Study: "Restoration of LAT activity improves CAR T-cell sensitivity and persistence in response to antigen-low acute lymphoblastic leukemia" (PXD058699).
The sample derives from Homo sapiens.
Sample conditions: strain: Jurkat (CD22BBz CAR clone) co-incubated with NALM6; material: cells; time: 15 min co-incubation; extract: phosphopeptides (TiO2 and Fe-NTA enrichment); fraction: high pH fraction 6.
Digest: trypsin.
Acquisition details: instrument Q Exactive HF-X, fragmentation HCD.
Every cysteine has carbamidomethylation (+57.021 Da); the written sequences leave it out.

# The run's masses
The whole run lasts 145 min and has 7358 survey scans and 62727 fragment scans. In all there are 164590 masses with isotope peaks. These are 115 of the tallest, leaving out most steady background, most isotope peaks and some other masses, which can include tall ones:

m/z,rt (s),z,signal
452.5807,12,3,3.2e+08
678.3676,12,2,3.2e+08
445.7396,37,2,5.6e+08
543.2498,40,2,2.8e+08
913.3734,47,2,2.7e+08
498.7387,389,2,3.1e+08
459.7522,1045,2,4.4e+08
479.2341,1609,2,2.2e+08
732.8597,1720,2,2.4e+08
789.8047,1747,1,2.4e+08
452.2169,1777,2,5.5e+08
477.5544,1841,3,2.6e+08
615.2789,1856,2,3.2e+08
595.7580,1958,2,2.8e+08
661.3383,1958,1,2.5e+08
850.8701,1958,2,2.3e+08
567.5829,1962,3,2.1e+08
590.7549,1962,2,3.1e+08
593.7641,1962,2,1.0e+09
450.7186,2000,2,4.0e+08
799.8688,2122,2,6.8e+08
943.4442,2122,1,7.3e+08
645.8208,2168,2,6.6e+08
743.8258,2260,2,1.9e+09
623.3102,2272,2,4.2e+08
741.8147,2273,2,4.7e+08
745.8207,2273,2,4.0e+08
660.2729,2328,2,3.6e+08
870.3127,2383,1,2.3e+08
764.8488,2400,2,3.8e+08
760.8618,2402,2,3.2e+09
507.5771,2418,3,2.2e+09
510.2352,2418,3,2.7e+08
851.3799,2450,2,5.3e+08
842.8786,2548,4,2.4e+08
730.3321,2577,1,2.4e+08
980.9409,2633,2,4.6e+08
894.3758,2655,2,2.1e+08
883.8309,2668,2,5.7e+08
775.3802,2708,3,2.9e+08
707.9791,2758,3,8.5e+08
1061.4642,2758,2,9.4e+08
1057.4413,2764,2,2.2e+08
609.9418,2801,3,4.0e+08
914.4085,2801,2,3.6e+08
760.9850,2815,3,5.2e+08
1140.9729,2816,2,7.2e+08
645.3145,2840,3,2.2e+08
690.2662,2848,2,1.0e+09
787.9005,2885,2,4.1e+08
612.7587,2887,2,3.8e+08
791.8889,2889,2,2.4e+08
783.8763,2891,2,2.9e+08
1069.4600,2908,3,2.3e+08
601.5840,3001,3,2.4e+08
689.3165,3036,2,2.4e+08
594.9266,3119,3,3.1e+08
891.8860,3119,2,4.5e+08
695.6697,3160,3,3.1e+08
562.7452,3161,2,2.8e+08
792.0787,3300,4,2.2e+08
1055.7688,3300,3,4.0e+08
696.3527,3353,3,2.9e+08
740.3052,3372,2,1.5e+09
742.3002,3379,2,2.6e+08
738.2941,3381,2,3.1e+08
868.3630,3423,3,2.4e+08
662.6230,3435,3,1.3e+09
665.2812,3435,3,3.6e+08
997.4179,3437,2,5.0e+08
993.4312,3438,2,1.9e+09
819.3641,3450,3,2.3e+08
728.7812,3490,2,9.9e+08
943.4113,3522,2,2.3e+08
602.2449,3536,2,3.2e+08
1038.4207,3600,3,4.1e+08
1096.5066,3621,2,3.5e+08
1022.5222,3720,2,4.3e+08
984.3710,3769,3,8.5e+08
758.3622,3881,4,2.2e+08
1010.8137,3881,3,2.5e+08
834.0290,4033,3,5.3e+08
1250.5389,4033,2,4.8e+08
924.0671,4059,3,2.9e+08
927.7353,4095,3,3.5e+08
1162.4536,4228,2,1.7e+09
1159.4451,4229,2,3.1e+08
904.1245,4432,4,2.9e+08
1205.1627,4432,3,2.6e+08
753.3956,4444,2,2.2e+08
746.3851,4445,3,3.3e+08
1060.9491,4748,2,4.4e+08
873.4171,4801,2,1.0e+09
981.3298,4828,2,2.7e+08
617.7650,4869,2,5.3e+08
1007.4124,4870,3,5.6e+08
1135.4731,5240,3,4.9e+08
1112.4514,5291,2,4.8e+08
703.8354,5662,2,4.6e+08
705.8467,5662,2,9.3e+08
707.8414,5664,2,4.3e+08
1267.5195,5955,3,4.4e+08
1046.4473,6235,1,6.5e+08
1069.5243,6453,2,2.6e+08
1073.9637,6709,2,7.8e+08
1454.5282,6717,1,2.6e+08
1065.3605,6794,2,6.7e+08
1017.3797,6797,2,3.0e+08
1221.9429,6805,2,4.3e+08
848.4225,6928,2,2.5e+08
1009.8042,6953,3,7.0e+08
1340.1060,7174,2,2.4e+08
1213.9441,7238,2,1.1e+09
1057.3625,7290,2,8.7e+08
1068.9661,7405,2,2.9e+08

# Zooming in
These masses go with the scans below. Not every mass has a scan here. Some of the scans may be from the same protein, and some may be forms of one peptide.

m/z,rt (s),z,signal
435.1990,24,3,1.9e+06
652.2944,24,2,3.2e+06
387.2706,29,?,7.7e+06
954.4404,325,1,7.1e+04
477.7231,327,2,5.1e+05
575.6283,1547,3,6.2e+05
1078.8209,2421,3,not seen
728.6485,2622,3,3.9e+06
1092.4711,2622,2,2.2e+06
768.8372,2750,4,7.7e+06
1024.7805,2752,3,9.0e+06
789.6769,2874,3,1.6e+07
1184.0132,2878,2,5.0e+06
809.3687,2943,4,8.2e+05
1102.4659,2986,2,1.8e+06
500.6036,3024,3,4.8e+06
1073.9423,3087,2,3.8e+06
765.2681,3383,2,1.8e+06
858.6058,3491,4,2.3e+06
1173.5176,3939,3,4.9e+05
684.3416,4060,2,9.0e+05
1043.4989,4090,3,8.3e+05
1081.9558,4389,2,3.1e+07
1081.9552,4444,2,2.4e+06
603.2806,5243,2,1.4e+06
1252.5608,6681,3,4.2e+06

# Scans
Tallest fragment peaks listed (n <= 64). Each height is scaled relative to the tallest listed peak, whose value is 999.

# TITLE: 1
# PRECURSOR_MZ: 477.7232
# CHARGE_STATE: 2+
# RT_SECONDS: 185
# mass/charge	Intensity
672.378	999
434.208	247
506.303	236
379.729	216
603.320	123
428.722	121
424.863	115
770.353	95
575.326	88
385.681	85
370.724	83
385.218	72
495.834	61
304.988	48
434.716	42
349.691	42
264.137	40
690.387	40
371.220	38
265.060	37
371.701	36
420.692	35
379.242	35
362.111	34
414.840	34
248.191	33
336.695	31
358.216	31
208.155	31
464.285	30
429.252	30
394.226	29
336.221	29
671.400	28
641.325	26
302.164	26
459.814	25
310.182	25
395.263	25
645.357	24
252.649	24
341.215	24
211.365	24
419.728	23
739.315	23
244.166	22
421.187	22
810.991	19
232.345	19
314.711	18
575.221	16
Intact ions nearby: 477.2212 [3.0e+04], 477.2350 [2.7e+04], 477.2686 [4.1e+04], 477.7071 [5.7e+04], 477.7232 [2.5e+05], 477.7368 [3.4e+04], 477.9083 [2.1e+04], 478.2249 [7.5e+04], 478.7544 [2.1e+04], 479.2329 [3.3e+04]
Suggested sequence: SPPS(ph)PVER(+6) - high
Explained peaks: 672.378 is y6-H3PO4; 434.208 is y7 2+; 506.303 is y4; 770.353 is y6; 575.326 is y5-H3PO4; 385.681 is y6 2+; 385.218 is y7-H3PO4 2+; 264.137 is b3-H2O; 265.060 is PS(ph) internal; 362.111 is PPS(ph) internal; 336.695 is y6-H3PO4 2+; 310.182 is y2

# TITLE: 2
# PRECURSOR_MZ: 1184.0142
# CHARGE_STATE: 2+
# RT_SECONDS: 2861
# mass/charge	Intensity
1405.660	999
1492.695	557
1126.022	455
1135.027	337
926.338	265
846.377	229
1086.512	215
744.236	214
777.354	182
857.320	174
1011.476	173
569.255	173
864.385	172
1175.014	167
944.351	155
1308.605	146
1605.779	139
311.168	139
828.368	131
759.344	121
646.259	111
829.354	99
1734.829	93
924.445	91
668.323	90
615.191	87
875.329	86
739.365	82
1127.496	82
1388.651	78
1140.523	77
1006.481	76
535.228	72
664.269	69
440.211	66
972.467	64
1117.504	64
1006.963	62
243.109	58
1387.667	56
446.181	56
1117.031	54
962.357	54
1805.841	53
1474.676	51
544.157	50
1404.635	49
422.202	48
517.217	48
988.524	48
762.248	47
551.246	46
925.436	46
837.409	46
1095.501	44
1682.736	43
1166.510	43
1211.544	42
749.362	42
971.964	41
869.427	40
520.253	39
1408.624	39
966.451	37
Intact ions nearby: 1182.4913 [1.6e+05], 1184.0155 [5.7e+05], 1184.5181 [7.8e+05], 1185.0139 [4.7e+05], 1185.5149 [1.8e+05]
Suggested sequence: EQS(ph)HAEISPPAESGQAVEECK(+4) - high
Explained peaks: 1405.660 is y13; 1492.695 is y14; 1135.027 is parent-H3PO4 2+; 744.236 is b6-H2O; 777.354 is b7-H3PO4; 857.320 is b7-H2O; 1011.476 is y9; 569.255 is y4; 864.385 is b8-H3PO4; 1175.014 is parent-H2O 2+; 944.351 is b8-H2O; 1308.605 is y12; 1605.779 is y15; 311.168 is y2; 1734.829 is y16; 924.445 is y8; 668.323 is y5; 615.191 is b5-H2O; 875.329 is b7; 739.365 is y6; 1388.651 is y13-NH3; 1140.523 is y10; 1006.481 is y19-H3PO4 2+; 535.228 is b5-H3PO4; 664.269 is b6-H3PO4; 440.211 is y3; 972.467 is y18 2+ iso1; 1387.667 is y13-H2O; 962.357 is b8; 1805.841 is y17; 1474.676 is y14-H2O; 544.157 is b4-H2O; 422.202 is y3-H2O; 762.248 is b6; 551.246 is y4-H2O; 1211.544 is y11; 971.964 is y18 2+

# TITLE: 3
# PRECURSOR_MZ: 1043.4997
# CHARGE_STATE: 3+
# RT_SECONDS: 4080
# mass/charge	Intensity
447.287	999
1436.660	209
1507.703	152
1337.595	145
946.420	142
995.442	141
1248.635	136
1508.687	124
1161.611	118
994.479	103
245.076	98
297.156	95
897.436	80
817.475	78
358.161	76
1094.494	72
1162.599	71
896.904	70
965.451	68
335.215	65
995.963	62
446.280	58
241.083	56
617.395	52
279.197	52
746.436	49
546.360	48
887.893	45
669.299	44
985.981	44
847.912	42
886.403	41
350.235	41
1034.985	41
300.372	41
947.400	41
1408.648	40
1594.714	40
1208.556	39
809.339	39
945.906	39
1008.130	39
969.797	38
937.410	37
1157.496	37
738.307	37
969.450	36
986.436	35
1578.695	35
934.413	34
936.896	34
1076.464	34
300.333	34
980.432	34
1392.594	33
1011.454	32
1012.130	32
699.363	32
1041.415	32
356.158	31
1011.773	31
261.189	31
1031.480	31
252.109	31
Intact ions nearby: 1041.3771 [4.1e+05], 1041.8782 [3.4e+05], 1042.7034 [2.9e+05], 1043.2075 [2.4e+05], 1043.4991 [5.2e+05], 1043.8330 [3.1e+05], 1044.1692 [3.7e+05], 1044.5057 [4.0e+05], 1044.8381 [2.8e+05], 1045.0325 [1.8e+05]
Suggested sequence: DEIVEIHEENEVASGTQSGGTEAEAVPAQK(+4) - high
Explained peaks: 447.287 is y4; 1436.660 is b12; 1507.703 is b13; 1337.595 is b11; 1248.635 is y13; 1161.611 is y12; 245.076 is b2; 297.156 is PAQ internal; 817.475 is y8; 358.161 is b3; 1094.494 is b9; 965.451 is b8; 617.395 is y6; 279.197 is y2; 746.436 is y7; 546.360 is y5; 669.299 is b11 2+; 350.235 is y3; 1594.714 is b14; 1208.556 is b10; 699.363 is b6; 261.189 is y2-H2O

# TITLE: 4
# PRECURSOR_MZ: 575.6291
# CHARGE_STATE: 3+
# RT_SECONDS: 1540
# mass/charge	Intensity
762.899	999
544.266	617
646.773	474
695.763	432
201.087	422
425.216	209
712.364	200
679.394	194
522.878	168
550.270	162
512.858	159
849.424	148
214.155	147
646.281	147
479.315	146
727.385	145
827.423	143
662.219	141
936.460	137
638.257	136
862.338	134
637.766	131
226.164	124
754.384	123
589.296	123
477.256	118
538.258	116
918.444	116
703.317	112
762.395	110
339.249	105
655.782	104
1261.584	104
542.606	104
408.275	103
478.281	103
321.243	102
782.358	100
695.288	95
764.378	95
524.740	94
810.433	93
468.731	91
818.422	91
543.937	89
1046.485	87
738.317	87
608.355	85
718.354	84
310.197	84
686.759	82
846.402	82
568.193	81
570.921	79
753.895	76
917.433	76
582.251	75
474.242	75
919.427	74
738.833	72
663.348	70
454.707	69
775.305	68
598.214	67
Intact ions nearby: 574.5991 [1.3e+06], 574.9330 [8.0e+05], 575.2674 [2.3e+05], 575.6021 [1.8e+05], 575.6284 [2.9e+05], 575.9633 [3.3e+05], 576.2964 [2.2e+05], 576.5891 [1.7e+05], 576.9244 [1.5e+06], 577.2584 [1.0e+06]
Suggested sequence: AEAER(+6)PEEQAEASGLK(+4) - high
Explained peaks: 762.899 is y14 2+; 201.087 is b2; 679.394 is y7; 479.315 is y5; 727.385 is y13 2+; 827.423 is y15 2+; 754.384 is y14-NH3 2+; 408.275 is y4; 321.243 is y3; 818.422 is y15-H2O 2+; 1046.485 is b9; 608.355 is y6; 753.895 is y14-H2O 2+

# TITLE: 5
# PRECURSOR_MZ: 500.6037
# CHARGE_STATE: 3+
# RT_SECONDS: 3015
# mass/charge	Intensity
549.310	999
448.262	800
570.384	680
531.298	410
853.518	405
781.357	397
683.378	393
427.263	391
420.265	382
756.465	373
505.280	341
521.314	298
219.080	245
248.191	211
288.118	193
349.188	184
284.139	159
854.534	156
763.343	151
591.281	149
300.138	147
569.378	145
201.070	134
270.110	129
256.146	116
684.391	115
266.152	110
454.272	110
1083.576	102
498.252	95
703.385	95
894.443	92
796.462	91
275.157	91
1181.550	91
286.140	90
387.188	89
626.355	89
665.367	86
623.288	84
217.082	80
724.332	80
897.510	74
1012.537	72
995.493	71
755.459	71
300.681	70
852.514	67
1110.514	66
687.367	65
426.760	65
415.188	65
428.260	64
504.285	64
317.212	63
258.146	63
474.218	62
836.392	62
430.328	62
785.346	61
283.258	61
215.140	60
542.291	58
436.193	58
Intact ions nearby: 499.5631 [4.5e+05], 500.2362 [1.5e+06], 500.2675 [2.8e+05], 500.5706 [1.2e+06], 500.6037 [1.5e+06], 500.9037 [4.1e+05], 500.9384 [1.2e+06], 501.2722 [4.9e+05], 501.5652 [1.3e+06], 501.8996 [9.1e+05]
Suggested sequence: R(+6)EGVTPWAS(ph)FK(+4)K(+4) - high
Explained peaks: 549.310 is b5; 448.262 is b4; 570.384 is y5-H3PO4; 531.298 is b5-H2O; 853.518 is y7-H3PO4; 427.263 is y7-H3PO4 2+; 420.265 is a4; 756.465 is y6-H3PO4; 521.314 is a5; 349.188 is b3; 284.139 is PW internal; 256.146 is PW-CO internal; 266.152 is b5-H2O 2+; 275.157 is b5 2+; 286.140 is EGV internal; 387.188 is EGVT internal; 626.355 is b11-H3PO4 2+; 258.146 is GVT internal; 430.328 is y3; 283.258 is y2

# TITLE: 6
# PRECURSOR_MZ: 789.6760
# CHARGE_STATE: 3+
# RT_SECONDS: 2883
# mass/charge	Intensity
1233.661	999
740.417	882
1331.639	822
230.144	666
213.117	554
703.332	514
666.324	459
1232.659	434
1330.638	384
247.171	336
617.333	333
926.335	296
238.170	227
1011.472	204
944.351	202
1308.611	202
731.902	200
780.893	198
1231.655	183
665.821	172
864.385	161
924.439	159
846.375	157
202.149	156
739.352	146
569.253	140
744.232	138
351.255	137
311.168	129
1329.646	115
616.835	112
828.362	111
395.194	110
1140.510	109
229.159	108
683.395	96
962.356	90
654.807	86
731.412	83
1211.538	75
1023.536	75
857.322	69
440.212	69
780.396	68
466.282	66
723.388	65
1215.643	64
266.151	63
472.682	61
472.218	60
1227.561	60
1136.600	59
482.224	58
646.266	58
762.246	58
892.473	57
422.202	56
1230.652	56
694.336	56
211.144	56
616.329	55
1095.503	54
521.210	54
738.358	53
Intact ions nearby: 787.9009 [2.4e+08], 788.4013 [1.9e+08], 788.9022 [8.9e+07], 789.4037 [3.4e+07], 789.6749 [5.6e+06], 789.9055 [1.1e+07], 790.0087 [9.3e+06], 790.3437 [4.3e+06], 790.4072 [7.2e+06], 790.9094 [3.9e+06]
The same neutral mass as scan 2, in a different charge state and at about the same time. Recurring here: that scan's y3, y4, y6, y8, y9, y10, y11 and y12.
Suggested sequence: EQS(ph)HAEISPPAESGQAVEECK(+4) - high
Explained peaks: 703.332 is y13 2+; 1011.472 is y9; 944.351 is b8-H2O; 1308.611 is y12; 864.385 is b8-H3PO4; 924.439 is y8; 739.352 is y6; 569.253 is y4; 744.232 is b6-H2O; 311.168 is y2; 395.194 is PPAE internal; 1140.510 is y10; 962.356 is b8; 654.807 is y12 2+; 1211.538 is y11; 857.322 is b7-H2O; 440.212 is y3; 266.151 is PPA internal; 472.682 is b8-H2O 2+; 482.224 is PPAES internal; 762.246 is b6; 422.202 is y3-H2O; 521.210 is b9-H2O 2+

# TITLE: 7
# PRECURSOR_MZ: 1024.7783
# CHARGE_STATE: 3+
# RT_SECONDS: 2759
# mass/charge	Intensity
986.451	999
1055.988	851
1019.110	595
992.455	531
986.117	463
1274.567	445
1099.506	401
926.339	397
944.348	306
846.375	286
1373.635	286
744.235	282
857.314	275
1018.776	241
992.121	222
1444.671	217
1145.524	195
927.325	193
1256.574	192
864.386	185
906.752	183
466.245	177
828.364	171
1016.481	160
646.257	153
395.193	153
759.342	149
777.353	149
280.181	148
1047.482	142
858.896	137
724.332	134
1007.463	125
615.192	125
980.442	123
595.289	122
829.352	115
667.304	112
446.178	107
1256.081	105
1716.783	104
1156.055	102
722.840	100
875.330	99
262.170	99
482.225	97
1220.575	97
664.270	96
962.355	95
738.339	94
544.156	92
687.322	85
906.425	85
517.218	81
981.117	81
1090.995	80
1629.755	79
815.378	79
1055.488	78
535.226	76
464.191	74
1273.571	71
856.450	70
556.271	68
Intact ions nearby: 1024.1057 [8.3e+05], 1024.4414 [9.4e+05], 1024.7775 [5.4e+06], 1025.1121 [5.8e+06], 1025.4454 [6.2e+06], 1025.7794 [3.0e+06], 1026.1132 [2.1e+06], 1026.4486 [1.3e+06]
Relative to scan 2, this peptide measures about 705.30 Da heavier. Shared peaks include scan 2's b7 and b8. Moved by the same mass: scan 2's y2 to 1016.481 (y8 here), y3 to 1145.524 (y9 here), y4 to 1274.567 (y10 here), y5 to 1373.635 (y11 here), y6 to 1444.671 (y12 here).
Suggested sequence: EQS(ph)HAEISPPAESGQAVEECK(+4)EEGEEK(+4) - high
Explained peaks: 1055.988 is y19 2+; 1019.110 is parent-NH3 3+; 992.455 is parent-H3PO4 3+ iso1; 1274.567 is y10; 1099.506 is y20 2+; 944.348 is b8-H2O; 1373.635 is y11; 744.235 is b6-H2O; 857.314 is b7-H2O; 1018.776 is parent-H2O 3+; 992.121 is parent-H3PO4 3+; 1444.671 is y12; 1145.524 is y9; 1256.574 is y23 2+ iso1; 864.386 is b8-H3PO4; 466.245 is y4; 1016.481 is y8; 395.193 is PPAE internal; 777.353 is b7-H3PO4; 280.181 is y2; 1047.482 is y19-NH3 2+; 858.896 is y15 2+; 724.332 is y6; 1007.463 is y18 2+; 615.192 is b5-H2O; 595.289 is y5; 1256.081 is y23 2+; 1716.783 is y15; 1156.055 is y21 2+; 722.840 is y12 2+; 875.330 is b7; 262.170 is y2-H2O; 482.225 is PPAES internal; 1220.575 is y22 2+; 664.270 is b6-H3PO4; 962.355 is b8; 544.156 is b4-H2O; 687.322 is y11 2+; 1090.995 is y20-NH3 2+; 1629.755 is y14; 815.378 is y14 2+; 535.226 is b5-H3PO4; 464.191 is b4-H3PO4; 856.450 is y7

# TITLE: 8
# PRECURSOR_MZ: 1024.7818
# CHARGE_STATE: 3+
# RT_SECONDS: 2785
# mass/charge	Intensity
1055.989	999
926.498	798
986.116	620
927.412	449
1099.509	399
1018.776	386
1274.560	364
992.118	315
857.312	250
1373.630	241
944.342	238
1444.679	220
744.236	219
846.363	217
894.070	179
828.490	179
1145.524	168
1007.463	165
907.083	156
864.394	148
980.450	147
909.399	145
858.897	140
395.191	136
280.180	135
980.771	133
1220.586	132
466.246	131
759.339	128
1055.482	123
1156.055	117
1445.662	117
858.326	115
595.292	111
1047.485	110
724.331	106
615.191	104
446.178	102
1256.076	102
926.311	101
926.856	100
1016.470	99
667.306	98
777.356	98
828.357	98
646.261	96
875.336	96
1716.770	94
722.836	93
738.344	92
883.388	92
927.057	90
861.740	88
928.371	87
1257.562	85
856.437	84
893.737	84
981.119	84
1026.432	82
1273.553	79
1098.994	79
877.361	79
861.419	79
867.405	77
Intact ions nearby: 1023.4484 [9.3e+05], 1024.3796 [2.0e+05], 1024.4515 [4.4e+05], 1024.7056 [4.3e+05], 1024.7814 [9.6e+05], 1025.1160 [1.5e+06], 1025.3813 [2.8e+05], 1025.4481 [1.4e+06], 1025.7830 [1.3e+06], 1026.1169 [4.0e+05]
The same precursor as scan 7 and at about the same time. Shared peaks include scan 7's y15, y15 2+, y18 2+, y19 2+, y20 2+, y21 2+, y22 2+ and y23 2+.
Suggested sequence: EQS(ph)HAEISPPAESGQAVEECK(+4)EEGEEK(+4) - high
Explained peaks: 1055.989 is y19 2+; 1099.509 is y20 2+; 1018.776 is parent-H2O 3+; 1274.560 is y10; 992.118 is parent-H3PO4 3+; 857.312 is b7-H2O; 1373.630 is y11; 944.342 is b8-H2O; 1444.679 is y12; 744.236 is b6-H2O; 1145.524 is y9; 1007.463 is y18 2+; 864.394 is b8-H3PO4; 858.897 is y15 2+; 395.191 is PPAE internal; 280.180 is y2; 1220.586 is y22 2+; 466.246 is y4; 1156.055 is y21 2+; 595.292 is y5; 1047.485 is y19-NH3 2+; 724.331 is y6; 615.191 is b5-H2O; 1256.076 is y23 2+; 1016.470 is y8; 777.356 is b7-H3PO4; 875.336 is b7; 1716.770 is y15; 722.836 is y12 2+; 1257.562 is y10-NH3; 856.437 is y7

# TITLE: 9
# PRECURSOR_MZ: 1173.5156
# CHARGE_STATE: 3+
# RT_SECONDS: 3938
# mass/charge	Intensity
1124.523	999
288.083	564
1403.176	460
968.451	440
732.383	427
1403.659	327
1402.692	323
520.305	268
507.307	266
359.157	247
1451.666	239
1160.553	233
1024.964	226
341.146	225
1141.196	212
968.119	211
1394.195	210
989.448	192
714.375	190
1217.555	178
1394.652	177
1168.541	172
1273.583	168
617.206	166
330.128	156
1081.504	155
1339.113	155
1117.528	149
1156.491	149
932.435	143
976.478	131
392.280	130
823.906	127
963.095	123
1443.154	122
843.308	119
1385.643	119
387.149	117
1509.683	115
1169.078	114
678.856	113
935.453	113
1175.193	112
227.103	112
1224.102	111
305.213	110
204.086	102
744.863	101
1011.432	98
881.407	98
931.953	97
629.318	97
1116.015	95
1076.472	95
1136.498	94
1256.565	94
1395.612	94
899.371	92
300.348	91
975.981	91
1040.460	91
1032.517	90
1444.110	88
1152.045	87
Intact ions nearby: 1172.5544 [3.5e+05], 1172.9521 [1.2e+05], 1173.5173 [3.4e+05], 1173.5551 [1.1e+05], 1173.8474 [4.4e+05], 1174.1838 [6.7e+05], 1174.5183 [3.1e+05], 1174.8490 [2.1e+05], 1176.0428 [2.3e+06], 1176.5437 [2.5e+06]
Suggested sequence: GDDVDDPENQNSALADTDASGGLTK(+4)ES(ph)PDTNGPK(+4) - fairly high
Explained peaks: 288.083 is b3; 732.383 is y7; 1402.692 is y28-H3PO4 2+; 520.305 is y5; 359.157 is a4; 1451.666 is y28 2+; 1160.553 is y10; 1024.964 is y20 2+; 341.146 is PEN internal; 989.448 is y19 2+; 714.375 is y7-H2O; 1217.555 is y24 2+; 617.206 is b6; 330.128 is DDV internal; 1081.504 is y21 2+; 976.478 is y20-H3PO4 2+ iso1; 823.906 is y16 2+; 1443.154 is y28-NH3 2+; 843.308 is b8; 387.149 is b4; 305.213 is y3; 744.863 is y14 2+; 881.407 is y17 2+; 899.371 is y8; 975.981 is y20-H3PO4 2+; 1032.517 is y21-H3PO4 2+; 1152.045 is y23-NH3 2+

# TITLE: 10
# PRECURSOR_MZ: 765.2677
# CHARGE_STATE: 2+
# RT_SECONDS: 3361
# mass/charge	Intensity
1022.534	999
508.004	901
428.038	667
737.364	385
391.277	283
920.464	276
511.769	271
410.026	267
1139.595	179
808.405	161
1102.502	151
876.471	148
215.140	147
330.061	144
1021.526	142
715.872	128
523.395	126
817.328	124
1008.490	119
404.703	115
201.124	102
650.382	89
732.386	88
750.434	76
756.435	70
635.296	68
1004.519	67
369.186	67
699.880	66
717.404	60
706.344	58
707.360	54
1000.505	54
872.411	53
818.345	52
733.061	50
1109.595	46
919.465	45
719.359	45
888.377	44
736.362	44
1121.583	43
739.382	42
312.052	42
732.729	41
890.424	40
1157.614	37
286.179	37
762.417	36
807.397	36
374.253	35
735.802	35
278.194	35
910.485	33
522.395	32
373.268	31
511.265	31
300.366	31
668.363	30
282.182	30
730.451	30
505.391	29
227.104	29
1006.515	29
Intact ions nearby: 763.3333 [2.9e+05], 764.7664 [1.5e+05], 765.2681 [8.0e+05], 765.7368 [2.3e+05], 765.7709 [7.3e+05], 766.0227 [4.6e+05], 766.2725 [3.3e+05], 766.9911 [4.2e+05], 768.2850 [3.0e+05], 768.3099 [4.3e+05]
Suggested sequence: no confident match

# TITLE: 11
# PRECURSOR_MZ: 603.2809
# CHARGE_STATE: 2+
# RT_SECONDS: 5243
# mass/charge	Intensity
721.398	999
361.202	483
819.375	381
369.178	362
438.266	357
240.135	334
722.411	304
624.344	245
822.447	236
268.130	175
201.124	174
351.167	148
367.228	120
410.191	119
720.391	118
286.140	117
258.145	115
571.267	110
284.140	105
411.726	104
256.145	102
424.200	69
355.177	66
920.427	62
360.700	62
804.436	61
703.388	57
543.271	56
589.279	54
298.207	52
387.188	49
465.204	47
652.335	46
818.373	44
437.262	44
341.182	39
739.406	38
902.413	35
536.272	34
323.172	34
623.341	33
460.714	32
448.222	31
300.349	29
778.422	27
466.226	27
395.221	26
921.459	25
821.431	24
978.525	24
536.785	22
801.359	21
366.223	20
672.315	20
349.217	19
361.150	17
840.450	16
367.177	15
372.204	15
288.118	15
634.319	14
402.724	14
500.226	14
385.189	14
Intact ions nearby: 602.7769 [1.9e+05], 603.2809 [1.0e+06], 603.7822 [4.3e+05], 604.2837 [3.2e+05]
Suggested sequence: EGVTPWAS(ph)FK(+4) - high
Explained peaks: 721.398 is y6-H3PO4; 361.202 is y6-H3PO4 2+; 819.375 is y6; 369.178 is b4-H2O; 438.266 is y4-H3PO4; 624.344 is y5-H3PO4; 822.447 is y7-H3PO4; 268.130 is b3-H2O; 201.124 is VT internal; 367.228 is y3-H3PO4; 410.191 is y6 2+; 286.140 is b3; 258.145 is a3; 284.140 is PW internal; 411.726 is y7-H3PO4 2+; 256.145 is PW-CO internal; 355.177 is PWA internal; 920.427 is y7; 298.207 is y2; 387.188 is b4; 465.204 is y3; 902.413 is y7-H2O; 460.714 is y7 2+; 466.226 is b5-H2O; 978.525 is y9-H3PO4; 801.359 is y6-H2O; 367.177 is TPW-H2O internal; 385.189 is TPW internal

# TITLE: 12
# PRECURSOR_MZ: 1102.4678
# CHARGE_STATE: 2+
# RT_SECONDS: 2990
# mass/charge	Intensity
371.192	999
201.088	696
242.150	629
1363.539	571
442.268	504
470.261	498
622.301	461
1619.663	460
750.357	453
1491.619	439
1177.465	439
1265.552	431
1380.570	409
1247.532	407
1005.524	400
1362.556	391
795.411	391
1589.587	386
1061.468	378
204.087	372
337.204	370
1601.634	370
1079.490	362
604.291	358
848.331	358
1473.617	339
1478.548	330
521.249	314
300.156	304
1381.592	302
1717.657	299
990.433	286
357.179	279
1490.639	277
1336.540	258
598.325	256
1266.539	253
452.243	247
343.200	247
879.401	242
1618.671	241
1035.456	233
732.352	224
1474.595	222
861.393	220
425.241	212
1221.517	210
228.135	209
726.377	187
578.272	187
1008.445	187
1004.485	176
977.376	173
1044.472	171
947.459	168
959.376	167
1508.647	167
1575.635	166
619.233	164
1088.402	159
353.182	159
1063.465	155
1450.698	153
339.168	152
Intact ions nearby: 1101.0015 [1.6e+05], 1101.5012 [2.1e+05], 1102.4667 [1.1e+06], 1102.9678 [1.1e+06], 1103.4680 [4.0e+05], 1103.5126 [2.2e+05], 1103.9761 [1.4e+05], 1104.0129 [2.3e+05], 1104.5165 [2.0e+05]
Suggested sequence: GLAEVQQDGEAEEGATS(ph)DGEK(+4) - high
Explained peaks: 371.192 is b4; 201.088 is AE internal; 242.150 is b3; 1363.539 is y13; 442.268 is a5; 470.261 is b5; 622.301 is y6-H3PO4; 750.357 is y8-H3PO4; 1177.465 is y11; 1265.552 is y13-H3PO4; 1380.570 is y14-H3PO4; 1589.587 is y15-NH3; 337.204 is y3; 1079.490 is y11-H3PO4; 848.331 is y8; 1478.548 is y14; 521.249 is y5-H3PO4; 300.156 is AEV internal; 1717.657 is y16-NH3; 357.179 is EVQ internal; 598.325 is b6; 452.243 is b5-H2O; 343.200 is a4; 879.401 is y9-H3PO4; 228.135 is VQ internal; 726.377 is b7; 1008.445 is y10-H3PO4; 977.376 is y9; 959.376 is y9-H2O; 1508.647 is y15-H3PO4; 619.233 is y5; 1088.402 is y10-H2O; 353.182 is b4-H2O; 339.168 is EVQ-H2O internal

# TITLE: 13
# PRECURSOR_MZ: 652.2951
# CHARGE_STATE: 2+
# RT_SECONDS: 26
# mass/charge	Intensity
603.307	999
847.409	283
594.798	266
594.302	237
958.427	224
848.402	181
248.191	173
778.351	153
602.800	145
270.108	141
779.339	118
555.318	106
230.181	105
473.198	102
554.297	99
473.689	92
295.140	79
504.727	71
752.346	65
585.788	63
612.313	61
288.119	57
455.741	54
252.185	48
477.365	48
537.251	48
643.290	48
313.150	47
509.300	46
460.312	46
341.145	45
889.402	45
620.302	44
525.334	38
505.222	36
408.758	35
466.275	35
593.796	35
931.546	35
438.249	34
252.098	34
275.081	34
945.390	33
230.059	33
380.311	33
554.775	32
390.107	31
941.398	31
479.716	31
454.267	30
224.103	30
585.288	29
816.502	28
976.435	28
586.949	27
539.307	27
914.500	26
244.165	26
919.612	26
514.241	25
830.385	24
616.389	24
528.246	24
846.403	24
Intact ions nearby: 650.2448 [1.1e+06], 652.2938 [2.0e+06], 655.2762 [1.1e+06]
Suggested sequence: CNDSLR(+6)HS(ph)PK(+4) - high
Explained peaks: 603.307 is parent-H3PO4 2+; 958.427 is b8-H3PO4; 248.191 is y2; 230.181 is y2-H2O; 752.346 is b6; 643.290 is parent-H2O 2+; 889.402 is b7; 408.758 is y7-H3PO4 2+; 466.275 is y8-H3PO4 2+; 931.546 is y8-H3PO4; 275.081 is b2; 390.107 is b3; 479.716 is b8-H3PO4 2+; 454.267 is y4-H3PO4; 816.502 is y7-H3PO4; 616.389 is y5-H3PO4; 528.246 is b9-H3PO4 2+

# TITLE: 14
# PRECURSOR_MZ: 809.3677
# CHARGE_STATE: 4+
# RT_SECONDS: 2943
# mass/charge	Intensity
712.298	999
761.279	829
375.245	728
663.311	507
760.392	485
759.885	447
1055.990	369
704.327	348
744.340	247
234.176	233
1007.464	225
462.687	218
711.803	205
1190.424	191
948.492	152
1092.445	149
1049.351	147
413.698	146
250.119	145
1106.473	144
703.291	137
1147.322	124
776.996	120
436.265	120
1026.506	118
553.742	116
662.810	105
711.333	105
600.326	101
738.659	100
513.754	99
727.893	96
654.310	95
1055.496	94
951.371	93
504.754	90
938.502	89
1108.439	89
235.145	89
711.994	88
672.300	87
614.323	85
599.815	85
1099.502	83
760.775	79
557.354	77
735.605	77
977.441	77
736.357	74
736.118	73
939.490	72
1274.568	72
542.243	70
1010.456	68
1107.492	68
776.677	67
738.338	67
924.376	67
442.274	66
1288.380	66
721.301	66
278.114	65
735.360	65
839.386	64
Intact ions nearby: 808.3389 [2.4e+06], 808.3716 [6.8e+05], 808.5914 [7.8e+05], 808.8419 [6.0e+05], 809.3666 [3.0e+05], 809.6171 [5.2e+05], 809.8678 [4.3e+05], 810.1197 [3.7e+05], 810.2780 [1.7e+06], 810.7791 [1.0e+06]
Relative to scan 8, the neutral mass is about 162.12 Da heavier. Recurring here: scan 8's y10, y18 2+, y19 2+ and y20 2+.
Suggested sequence: R(+6)EQS(ph)HAEISPPAESGQAVEECK(+4)EEGEEK(+4) - low
Explained peaks: 1055.990 is y19 2+; 704.327 is y19 3+; 1007.464 is y18 2+; 462.687 is b7 2+; 413.698 is b7-H3PO4 2+; 1106.473 is b9-H2O; 1026.506 is b9-H3PO4; 553.742 is b9-H2O 2+; 513.754 is b9-H3PO4 2+; 1099.502 is y20 2+; 1274.568 is y10; 924.376 is b7

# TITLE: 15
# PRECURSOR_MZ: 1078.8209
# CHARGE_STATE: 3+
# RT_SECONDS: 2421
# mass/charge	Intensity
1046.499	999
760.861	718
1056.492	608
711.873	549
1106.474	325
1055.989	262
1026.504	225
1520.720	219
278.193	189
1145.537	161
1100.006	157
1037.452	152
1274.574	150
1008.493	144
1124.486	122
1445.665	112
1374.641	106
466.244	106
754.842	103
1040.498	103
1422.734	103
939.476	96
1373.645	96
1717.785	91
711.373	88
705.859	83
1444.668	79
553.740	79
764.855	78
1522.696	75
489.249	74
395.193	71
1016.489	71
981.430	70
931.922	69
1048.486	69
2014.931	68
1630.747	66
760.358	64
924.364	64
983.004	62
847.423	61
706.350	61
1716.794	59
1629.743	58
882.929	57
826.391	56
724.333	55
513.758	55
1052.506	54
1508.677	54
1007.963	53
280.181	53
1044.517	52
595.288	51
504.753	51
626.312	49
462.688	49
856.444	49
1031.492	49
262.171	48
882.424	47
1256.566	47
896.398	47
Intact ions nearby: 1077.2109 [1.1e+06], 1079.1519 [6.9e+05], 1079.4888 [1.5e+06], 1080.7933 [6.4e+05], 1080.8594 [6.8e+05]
Compared with scan 8, the neutral mass is about 162.12 Da heavier. Shared peaks include scan 8's y7, y8, y9, y10, y11, y12, y15 and y19 2+. Moved by the same mass: that scan's b7 to 1037.452 (b8 here).
Suggested sequence: R(+6)EQS(ph)HAEISPPAESGQAVEECK(+4)EEGEEK(+4) - high
Explained peaks: 1056.492 is y19 2+ iso1; 1106.474 is b9-H2O; 1055.989 is y19 2+; 1026.504 is b9-H3PO4; 1145.537 is y9; 1037.452 is b8; 1274.574 is y10; 1124.486 is b9; 1445.665 is y12 iso1; 1374.641 is y11 iso1; 466.244 is y4; 939.476 is b8-H3PO4; 1373.645 is y11; 1717.785 is y15 iso1; 1444.668 is y12; 553.740 is b9-H2O 2+; 489.249 is b4-H3PO4; 395.193 is PPAE internal; 1016.489 is y8; 1630.747 is y14 iso1; 924.364 is b7; 1716.794 is y15; 1629.743 is y14; 882.929 is b17-H3PO4 2+ iso1; 826.391 is b7-H3PO4; 724.333 is y6; 513.758 is b9-H3PO4 2+; 280.181 is y2; 595.288 is y5; 626.312 is b5-H3PO4; 462.688 is b7 2+; 856.444 is y7; 262.171 is y2-H2O; 882.424 is b17-H3PO4 2+; 1256.566 is y10-H2O

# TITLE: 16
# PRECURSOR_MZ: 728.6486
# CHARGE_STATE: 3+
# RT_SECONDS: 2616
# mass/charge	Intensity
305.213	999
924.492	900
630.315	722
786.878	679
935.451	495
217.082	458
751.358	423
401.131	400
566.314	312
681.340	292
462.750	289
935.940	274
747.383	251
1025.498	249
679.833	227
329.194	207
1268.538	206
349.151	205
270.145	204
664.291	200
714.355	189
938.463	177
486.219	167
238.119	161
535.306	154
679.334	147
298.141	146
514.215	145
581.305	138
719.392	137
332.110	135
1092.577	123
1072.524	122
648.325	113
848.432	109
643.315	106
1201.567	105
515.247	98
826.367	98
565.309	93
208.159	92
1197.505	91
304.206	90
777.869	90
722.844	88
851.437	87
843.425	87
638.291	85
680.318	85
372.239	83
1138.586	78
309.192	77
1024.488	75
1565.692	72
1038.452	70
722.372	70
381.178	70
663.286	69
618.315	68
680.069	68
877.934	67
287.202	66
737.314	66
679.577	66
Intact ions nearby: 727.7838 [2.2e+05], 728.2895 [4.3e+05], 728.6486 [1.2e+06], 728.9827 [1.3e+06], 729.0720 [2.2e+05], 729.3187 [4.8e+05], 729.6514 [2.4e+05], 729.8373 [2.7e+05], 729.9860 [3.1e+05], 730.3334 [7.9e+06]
Suggested sequence: SEDS(ph)IAGSGVEHSTPDTEPGK(+4) - high
Explained peaks: 305.213 is y3; 786.878 is y16 2+; 217.082 is b2; 751.358 is y15 2+; 401.131 is b4-H3PO4; 747.383 is y7; 679.833 is y13 2+ iso1; 535.306 is y5; 679.334 is y13 2+; 514.215 is b5-H3PO4; 332.110 is b3; 1072.524 is y10; 848.432 is y8; 1201.567 is y11; 208.159 is y2; 777.869 is y16-H2O 2+; 722.844 is y14 2+; 843.425 is y17 2+; 877.934 is y18-H3PO4 2+; 287.202 is y3-H2O

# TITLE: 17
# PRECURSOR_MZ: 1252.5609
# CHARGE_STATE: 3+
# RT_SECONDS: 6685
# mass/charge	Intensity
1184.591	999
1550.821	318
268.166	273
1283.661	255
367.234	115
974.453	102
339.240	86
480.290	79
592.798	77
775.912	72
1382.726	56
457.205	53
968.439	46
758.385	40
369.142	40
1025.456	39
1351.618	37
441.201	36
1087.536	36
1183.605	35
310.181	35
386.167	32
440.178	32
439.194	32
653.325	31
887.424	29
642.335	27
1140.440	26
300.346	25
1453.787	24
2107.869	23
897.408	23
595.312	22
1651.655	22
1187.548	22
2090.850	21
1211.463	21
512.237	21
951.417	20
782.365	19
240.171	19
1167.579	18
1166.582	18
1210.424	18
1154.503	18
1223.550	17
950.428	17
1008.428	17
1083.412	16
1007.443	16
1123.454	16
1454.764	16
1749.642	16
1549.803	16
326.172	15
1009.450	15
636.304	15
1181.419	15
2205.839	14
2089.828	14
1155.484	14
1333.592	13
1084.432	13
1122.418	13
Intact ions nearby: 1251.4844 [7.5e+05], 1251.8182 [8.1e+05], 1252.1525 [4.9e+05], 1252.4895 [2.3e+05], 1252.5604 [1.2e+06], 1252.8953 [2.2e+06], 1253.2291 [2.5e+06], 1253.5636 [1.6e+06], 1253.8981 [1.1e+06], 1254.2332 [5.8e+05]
Suggested sequence: QEQAPVEDAGPTGANEDDS(ph)DVPAVVPLSEYDAVER(+6) - fairly high
Explained peaks: 1184.591 is y10; 1550.821 is y14; 268.166 is APV internal; 1283.661 is y11; 367.234 is VPAV internal; 974.453 is y8; 480.290 is y4; 592.798 is y10 2+; 775.912 is y14 2+; 1382.726 is y12; 457.205 is b4; 968.439 is b9; 758.385 is y6; 369.142 is b3-NH3; 1025.456 is b10; 1351.618 is b14; 441.201 is PVED internal; 1087.536 is y9; 310.181 is y2; 386.167 is b3; 440.178 is b4-NH3; 439.194 is b4-H2O; 653.325 is b6; 887.424 is y7; 642.335 is y11 2+; 1453.787 is y13; 2107.869 is b21-H3PO4; 897.408 is b8; 595.312 is y5; 512.237 is PVEDA internal; 951.417 is b9-NH3; 782.365 is b7; 1167.579 is y10-NH3; 1166.582 is y10-H2O; 1223.550 is b12; 950.428 is b9-H2O; 1008.428 is b10-NH3; 1007.443 is b10-H2O; 326.172 is PVE internal; 636.304 is b6-NH3; 2205.839 is b21; 1333.592 is b14-H2O

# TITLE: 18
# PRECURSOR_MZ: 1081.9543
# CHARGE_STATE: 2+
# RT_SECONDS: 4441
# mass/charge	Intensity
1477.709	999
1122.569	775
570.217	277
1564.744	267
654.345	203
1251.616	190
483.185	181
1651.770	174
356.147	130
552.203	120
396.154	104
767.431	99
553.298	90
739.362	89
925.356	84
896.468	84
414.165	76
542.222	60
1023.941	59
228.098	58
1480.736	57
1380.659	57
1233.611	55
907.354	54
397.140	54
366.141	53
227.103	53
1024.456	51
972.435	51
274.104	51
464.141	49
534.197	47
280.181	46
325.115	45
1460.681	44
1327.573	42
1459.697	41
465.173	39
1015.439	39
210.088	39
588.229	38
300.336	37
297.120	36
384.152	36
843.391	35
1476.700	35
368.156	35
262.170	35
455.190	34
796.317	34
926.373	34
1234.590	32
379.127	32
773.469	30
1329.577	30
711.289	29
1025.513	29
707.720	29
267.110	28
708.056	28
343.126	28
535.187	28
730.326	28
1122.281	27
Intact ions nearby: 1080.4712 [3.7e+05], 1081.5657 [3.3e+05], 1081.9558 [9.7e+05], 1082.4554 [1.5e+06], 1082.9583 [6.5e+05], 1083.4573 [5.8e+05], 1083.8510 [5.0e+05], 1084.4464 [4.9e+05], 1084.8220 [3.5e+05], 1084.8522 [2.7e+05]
Suggested sequence: GESS(ph)ASSPEEPEEITCLEK(+4) - fairly high; or GES(ph)SASSPEEPEEITCLEK(+4) - very low
The doubt is over which residue is modified.
Explained peaks (first sequence): 1477.709 is y12; 1122.569 is y9; 1564.744 is y13; 654.345 is y5; 1251.616 is y10; 1651.770 is y14; 356.147 is PEE internal; 767.431 is y6; 553.298 is y4; 739.362 is y12 2+; 896.468 is y7; 414.165 is b5-H3PO4; 1380.659 is y11; 1233.611 is y10-H2O; 227.103 is PE internal; 274.104 is b3; 280.181 is y2; 1460.681 is y12-NH3; 1459.697 is y12-H2O; 588.229 is b7-H3PO4; 262.170 is y2-H2O; 1234.590 is y10-NH3; 711.289 is PEEPEE internal; 1025.513 is y8; 343.126 is b4-H3PO4

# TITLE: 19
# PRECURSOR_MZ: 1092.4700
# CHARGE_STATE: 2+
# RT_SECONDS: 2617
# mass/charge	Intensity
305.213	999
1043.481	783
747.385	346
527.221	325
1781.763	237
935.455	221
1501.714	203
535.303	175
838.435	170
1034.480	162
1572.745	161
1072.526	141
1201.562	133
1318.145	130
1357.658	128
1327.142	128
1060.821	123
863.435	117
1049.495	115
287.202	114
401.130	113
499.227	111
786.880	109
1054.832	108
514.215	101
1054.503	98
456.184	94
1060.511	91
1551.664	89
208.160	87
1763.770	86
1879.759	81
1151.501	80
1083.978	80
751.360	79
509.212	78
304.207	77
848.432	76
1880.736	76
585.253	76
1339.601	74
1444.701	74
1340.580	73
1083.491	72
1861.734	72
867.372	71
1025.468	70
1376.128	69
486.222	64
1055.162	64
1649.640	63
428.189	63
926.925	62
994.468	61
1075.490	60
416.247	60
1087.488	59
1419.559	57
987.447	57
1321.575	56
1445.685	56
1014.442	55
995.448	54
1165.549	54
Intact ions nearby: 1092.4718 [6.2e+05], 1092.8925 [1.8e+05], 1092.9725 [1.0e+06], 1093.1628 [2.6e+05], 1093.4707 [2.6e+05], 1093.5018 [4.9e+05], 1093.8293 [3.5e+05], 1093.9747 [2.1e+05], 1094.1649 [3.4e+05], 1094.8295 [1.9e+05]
Same neutral mass as scan 16, in a different charge state and at about the same time. Recurring here: that scan's y3, y5, y7, y8, y10, y11, y15 2+ and y16 2+.
Suggested sequence: SEDS(ph)IAGSGVEHSTPDTEPGK(+4) - medium; or S(ph)EDSIAGSGVEHSTPDTEPGK(+4) - very low
The doubt is over which residue is modified.
Explained peaks (first sequence): 305.213 is y3; 1043.481 is parent-H3PO4 2+; 747.385 is y7; 1781.763 is b18-H3PO4; 935.455 is y9; 1501.714 is y15; 535.303 is y5; 1572.745 is y16; 1072.526 is y10; 1201.562 is y11; 1357.658 is y13; 287.202 is y3-H2O; 401.130 is b4-H3PO4; 786.880 is y16 2+; 514.215 is b5-H3PO4; 1054.503 is y10-H2O; 1551.664 is b16-H3PO4; 208.160 is y2; 1151.501 is b12-H3PO4; 751.360 is y15 2+; 848.432 is y8; 585.253 is b6-H3PO4; 1444.701 is y14; 1861.734 is b18-H2O; 1649.640 is b16; 926.925 is y18 2+; 416.247 is y4-H2O; 1419.559 is b14-H2O; 1014.442 is b11-H3PO4

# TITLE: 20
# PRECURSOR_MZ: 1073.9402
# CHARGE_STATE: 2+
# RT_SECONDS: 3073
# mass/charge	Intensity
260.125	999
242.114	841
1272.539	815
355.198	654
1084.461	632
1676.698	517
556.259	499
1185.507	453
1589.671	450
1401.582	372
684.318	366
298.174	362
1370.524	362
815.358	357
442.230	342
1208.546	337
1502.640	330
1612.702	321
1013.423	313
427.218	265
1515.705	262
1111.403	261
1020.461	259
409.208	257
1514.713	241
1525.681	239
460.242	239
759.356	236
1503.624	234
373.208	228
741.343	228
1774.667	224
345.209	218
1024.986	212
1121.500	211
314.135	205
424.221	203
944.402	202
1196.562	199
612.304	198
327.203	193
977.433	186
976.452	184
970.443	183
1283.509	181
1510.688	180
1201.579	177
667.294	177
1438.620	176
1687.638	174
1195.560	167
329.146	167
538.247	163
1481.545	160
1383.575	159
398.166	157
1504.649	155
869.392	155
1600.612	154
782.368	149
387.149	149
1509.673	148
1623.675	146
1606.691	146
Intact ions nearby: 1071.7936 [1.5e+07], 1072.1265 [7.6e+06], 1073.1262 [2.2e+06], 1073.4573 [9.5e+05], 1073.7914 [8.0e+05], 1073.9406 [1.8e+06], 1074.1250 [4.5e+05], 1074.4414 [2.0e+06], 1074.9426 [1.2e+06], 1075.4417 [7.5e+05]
Suggested sequence: SATLSSTESTAS(ph)EMQEEM(ox)K(+4) - high
Explained peaks: 260.125 is b3; 242.114 is b3-H2O; 1272.539 is y11-H3PO4; 355.198 is b4-H2O; 1084.461 is y9-H3PO4; 1676.698 is y15-H3PO4; 556.259 is y4; 1185.507 is y10-H3PO4; 1589.671 is y14-H3PO4; 1401.582 is y12-H3PO4; 684.318 is y5; 298.174 is y2; 1370.524 is y11; 815.358 is y6; 442.230 is b5-H2O; 1502.640 is y13-H3PO4; 1013.423 is y8-H3PO4; 427.218 is y3; 1111.403 is y8; 409.208 is y3-H2O; 460.242 is b5; 759.356 is b8-H2O; 373.208 is b4; 1774.667 is y15; 944.402 is y7; 667.294 is y5-NH3; 1687.638 is y14; 538.247 is y4-H2O; 1481.545 is y12-H2O; 1600.612 is y13; 387.149 is QEE internal

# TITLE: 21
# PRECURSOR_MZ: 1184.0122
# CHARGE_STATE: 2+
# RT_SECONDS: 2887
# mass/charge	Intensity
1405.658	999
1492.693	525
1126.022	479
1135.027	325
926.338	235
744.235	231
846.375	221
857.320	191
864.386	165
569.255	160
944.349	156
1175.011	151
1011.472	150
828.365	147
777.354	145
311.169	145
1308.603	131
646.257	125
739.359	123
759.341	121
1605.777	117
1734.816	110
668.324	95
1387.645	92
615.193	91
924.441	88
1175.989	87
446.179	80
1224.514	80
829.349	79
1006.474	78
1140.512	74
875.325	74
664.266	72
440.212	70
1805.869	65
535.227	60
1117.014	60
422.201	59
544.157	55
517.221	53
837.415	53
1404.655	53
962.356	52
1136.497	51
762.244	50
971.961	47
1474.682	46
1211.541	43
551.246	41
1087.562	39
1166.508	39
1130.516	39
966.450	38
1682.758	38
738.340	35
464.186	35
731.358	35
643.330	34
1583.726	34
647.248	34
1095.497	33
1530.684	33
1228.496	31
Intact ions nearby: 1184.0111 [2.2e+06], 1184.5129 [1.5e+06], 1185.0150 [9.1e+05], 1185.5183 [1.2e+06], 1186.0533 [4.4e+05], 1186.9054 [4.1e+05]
The same neutral mass as scan 6, in a different charge state and at about the same time. Shared peaks include scan 6's y3, y4, y6, y8, y9, y10, y11 and y12.
Suggested sequence: EQS(ph)HAEISPPAESGQAVEECK(+4) - high
Explained peaks: 1405.658 is y13; 1492.693 is y14; 1135.027 is parent-H3PO4 2+; 744.235 is b6-H2O; 857.320 is b7-H2O; 864.386 is b8-H3PO4; 569.255 is y4; 944.349 is b8-H2O; 1175.011 is parent-H2O 2+; 1011.472 is y9; 777.354 is b7-H3PO4; 311.169 is y2; 1308.603 is y12; 739.359 is y6; 1605.777 is y15; 1734.816 is y16; 668.324 is y5; 1387.645 is y13-H2O; 615.193 is b5-H2O; 924.441 is y8; 1006.474 is y19-H3PO4 2+; 1140.512 is y10; 875.325 is b7; 664.266 is b6-H3PO4; 440.212 is y3; 1805.869 is y17; 535.227 is b5-H3PO4; 422.201 is y3-H2O; 544.157 is b4-H2O; 962.356 is b8; 762.244 is b6; 971.961 is y18 2+; 1474.682 is y14-H2O; 1211.541 is y11; 551.246 is y4-H2O; 738.340 is y14-NH3 2+; 464.186 is b4-H3PO4; 1530.684 is b15-H3PO4

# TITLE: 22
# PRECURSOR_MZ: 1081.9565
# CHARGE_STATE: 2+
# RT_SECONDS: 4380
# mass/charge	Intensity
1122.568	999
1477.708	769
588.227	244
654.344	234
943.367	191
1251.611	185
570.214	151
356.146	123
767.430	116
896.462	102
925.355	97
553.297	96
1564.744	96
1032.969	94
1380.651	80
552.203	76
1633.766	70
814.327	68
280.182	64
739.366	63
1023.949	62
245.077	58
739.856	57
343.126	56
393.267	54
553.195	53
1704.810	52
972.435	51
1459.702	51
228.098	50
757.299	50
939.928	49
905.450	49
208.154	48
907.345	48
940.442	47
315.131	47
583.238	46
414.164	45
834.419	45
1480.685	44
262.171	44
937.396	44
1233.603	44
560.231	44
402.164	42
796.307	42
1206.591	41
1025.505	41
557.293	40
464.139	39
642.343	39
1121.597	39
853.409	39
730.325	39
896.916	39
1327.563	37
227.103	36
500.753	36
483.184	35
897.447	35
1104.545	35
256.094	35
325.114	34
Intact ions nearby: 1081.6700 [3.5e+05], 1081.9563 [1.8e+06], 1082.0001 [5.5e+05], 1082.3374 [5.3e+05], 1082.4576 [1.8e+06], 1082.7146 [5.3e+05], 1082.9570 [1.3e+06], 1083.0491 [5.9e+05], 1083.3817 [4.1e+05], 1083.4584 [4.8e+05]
Same precursor as scan 18. A modification may sit on another residue here, which would move the fragments between the two sites. Shared peaks include scan 18's y5, y6, y8, y9, y10, y11, y12 and y13.
Suggested sequence: GESSAS(ph)SPEEPEEITCLEK(+4) - low; or GESS(ph)ASSPEEPEEITCLEK(+4) - very low; or GES(ph)SASSPEEPEEITCLEK(+4) - very low; or GESSASS(ph)PEEPEEITCLEK(+4) - very low
The doubt is over which residue is modified.
Explained peaks (first sequence): 1122.568 is y9; 1477.708 is y12; 588.227 is b7-H3PO4; 654.344 is y5; 943.367 is b10-H3PO4; 1251.611 is y10; 356.146 is PEE internal; 767.430 is y6; 553.297 is y4; 1564.744 is y13; 1032.969 is parent-H3PO4 2+; 1380.651 is y11; 1633.766 is y14-H3PO4; 814.327 is b9-H3PO4; 280.182 is y2; 343.126 is b4-H2O; 393.267 is y3; 1704.810 is y15-H3PO4; 1459.702 is y12-H2O; 939.928 is y17-H3PO4 2+; 414.164 is b5-H2O; 262.171 is y2-H2O; 1233.603 is y10-H2O; 1025.505 is y8; 227.103 is PE internal; 256.094 is b3-H2O

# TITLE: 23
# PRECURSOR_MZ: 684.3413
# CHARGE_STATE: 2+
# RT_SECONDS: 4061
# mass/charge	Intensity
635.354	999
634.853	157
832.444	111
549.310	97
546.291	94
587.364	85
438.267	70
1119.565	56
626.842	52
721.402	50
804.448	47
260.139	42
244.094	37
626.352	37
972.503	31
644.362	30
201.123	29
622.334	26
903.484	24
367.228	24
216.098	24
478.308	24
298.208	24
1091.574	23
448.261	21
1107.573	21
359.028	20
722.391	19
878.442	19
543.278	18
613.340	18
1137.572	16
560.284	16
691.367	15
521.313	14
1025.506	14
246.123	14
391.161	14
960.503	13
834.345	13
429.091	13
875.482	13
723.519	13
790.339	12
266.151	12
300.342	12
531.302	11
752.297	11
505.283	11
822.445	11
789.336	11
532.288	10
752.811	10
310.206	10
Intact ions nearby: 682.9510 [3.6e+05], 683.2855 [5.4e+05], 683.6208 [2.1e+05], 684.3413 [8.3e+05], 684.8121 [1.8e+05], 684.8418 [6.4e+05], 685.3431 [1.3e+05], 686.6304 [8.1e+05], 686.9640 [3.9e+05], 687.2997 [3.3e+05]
Relative to scan 5, this peptide measures about 132.12 Da lighter. Recurring here: that scan's b4 and b5. Shifted by that mass: that scan's y3 to 298.208 (y2 here).
Suggested sequence: R(+6)EGVTPWAS(ph)FK(+4) - high
Explained peaks: 635.354 is parent-H3PO4 2+; 832.444 is b7; 549.310 is b5; 438.267 is y4-H3PO4; 1119.565 is b10-H3PO4; 721.402 is y6-H3PO4; 804.448 is a7; 972.503 is b9-H3PO4; 201.123 is VT internal; 903.484 is b8; 367.228 is y3-H3PO4; 298.208 is y2; 448.261 is b4; 1107.573 is y10-H3PO4; 560.284 is b10-H3PO4 2+; 521.313 is a5; 875.482 is a8; 266.151 is b5-H2O 2+; 531.302 is b5-H2O; 822.445 is y7-H3PO4; 532.288 is b5-NH3

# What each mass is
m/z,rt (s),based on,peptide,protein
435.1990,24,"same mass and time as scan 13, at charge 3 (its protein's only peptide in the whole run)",CNDSLR(+6)HS(ph)PK(+4),SMCHD1 (rests on one peptide)
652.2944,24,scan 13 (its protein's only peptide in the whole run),CNDSLR(+6)HS(ph)PK(+4),SMCHD1 (rests on one peptide)
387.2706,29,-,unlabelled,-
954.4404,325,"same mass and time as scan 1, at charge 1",SPPS(ph)PVER(+6),AKAP12
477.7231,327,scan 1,SPPS(ph)PVER(+6),AKAP12
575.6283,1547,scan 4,AEAER(+6)PEEQAEASGLK(+4),AKAP12
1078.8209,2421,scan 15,R(+6)EQS(ph)HAEISPPAESGQAVEECK(+4)EEGEEK(+4),AKAP12
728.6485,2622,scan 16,SEDS(ph)IAGSGVEHSTPDTEPGK(+4),AKAP12
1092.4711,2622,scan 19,SEDS(ph)IAGSGVEHSTPDTEPGK(+4) (site uncertain),AKAP12
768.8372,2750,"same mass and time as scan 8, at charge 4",EQS(ph)HAEISPPAESGQAVEECK(+4)EEGEEK(+4),AKAP12
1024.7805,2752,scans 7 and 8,EQS(ph)HAEISPPAESGQAVEECK(+4)EEGEEK(+4),AKAP12
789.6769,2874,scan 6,EQS(ph)HAEISPPAESGQAVEECK(+4),AKAP12
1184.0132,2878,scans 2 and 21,EQS(ph)HAEISPPAESGQAVEECK(+4),AKAP12
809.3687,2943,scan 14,R(+6)EQS(ph)HAEISPPAESGQAVEECK(+4)EEGEEK(+4) (uncertain),"AKAP12, if the peptide is right"
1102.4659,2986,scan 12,GLAEVQQDGEAEEGATS(ph)DGEK(+4),AKAP12
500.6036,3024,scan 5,R(+6)EGVTPWAS(ph)FK(+4)K(+4),AKAP12
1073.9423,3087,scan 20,SATLSSTESTAS(ph)EMQEEM(ox)K(+4),AKAP12
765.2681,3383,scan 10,unlabelled,-
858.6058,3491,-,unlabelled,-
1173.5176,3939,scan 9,GDDVDDPENQNSALADTDASGGLTK(+4)ES(ph)PDTNGPK(+4),AKAP12
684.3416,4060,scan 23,R(+6)EGVTPWAS(ph)FK(+4),AKAP12
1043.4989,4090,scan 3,DEIVEIHEENEVASGTQSGGTEAEAVPAQK(+4),AKAP12
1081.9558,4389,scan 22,GESSAS(ph)SPEEPEEITCLEK(+4) (site uncertain),AKAP12
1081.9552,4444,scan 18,GESS(ph)ASSPEEPEEITCLEK(+4) (site uncertain),AKAP12
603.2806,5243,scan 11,EGVTPWAS(ph)FK(+4),AKAP12
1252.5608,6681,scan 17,QEQAPVEDAGPTGANEDDS(ph)DVPAVVPLSEYDAVER(+6),AKAP12

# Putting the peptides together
- Scans 1, 2, 3, 4, 5, 6, 7, 8, 9, 11, 12, 15, 16, 17, 18, 19, 20, 21, 22 and 23: 15 peptides of A-kinase anchor protein 12 (AKAP12, Q02952). These scans cover residues 245-272, 563-602, 604-615, 640-658, 780-800, 823-857, 1072-1087, 1189-1218, 1328-1335 and 1701-1734 of its 1782 residues. Scan 14 may belong here too.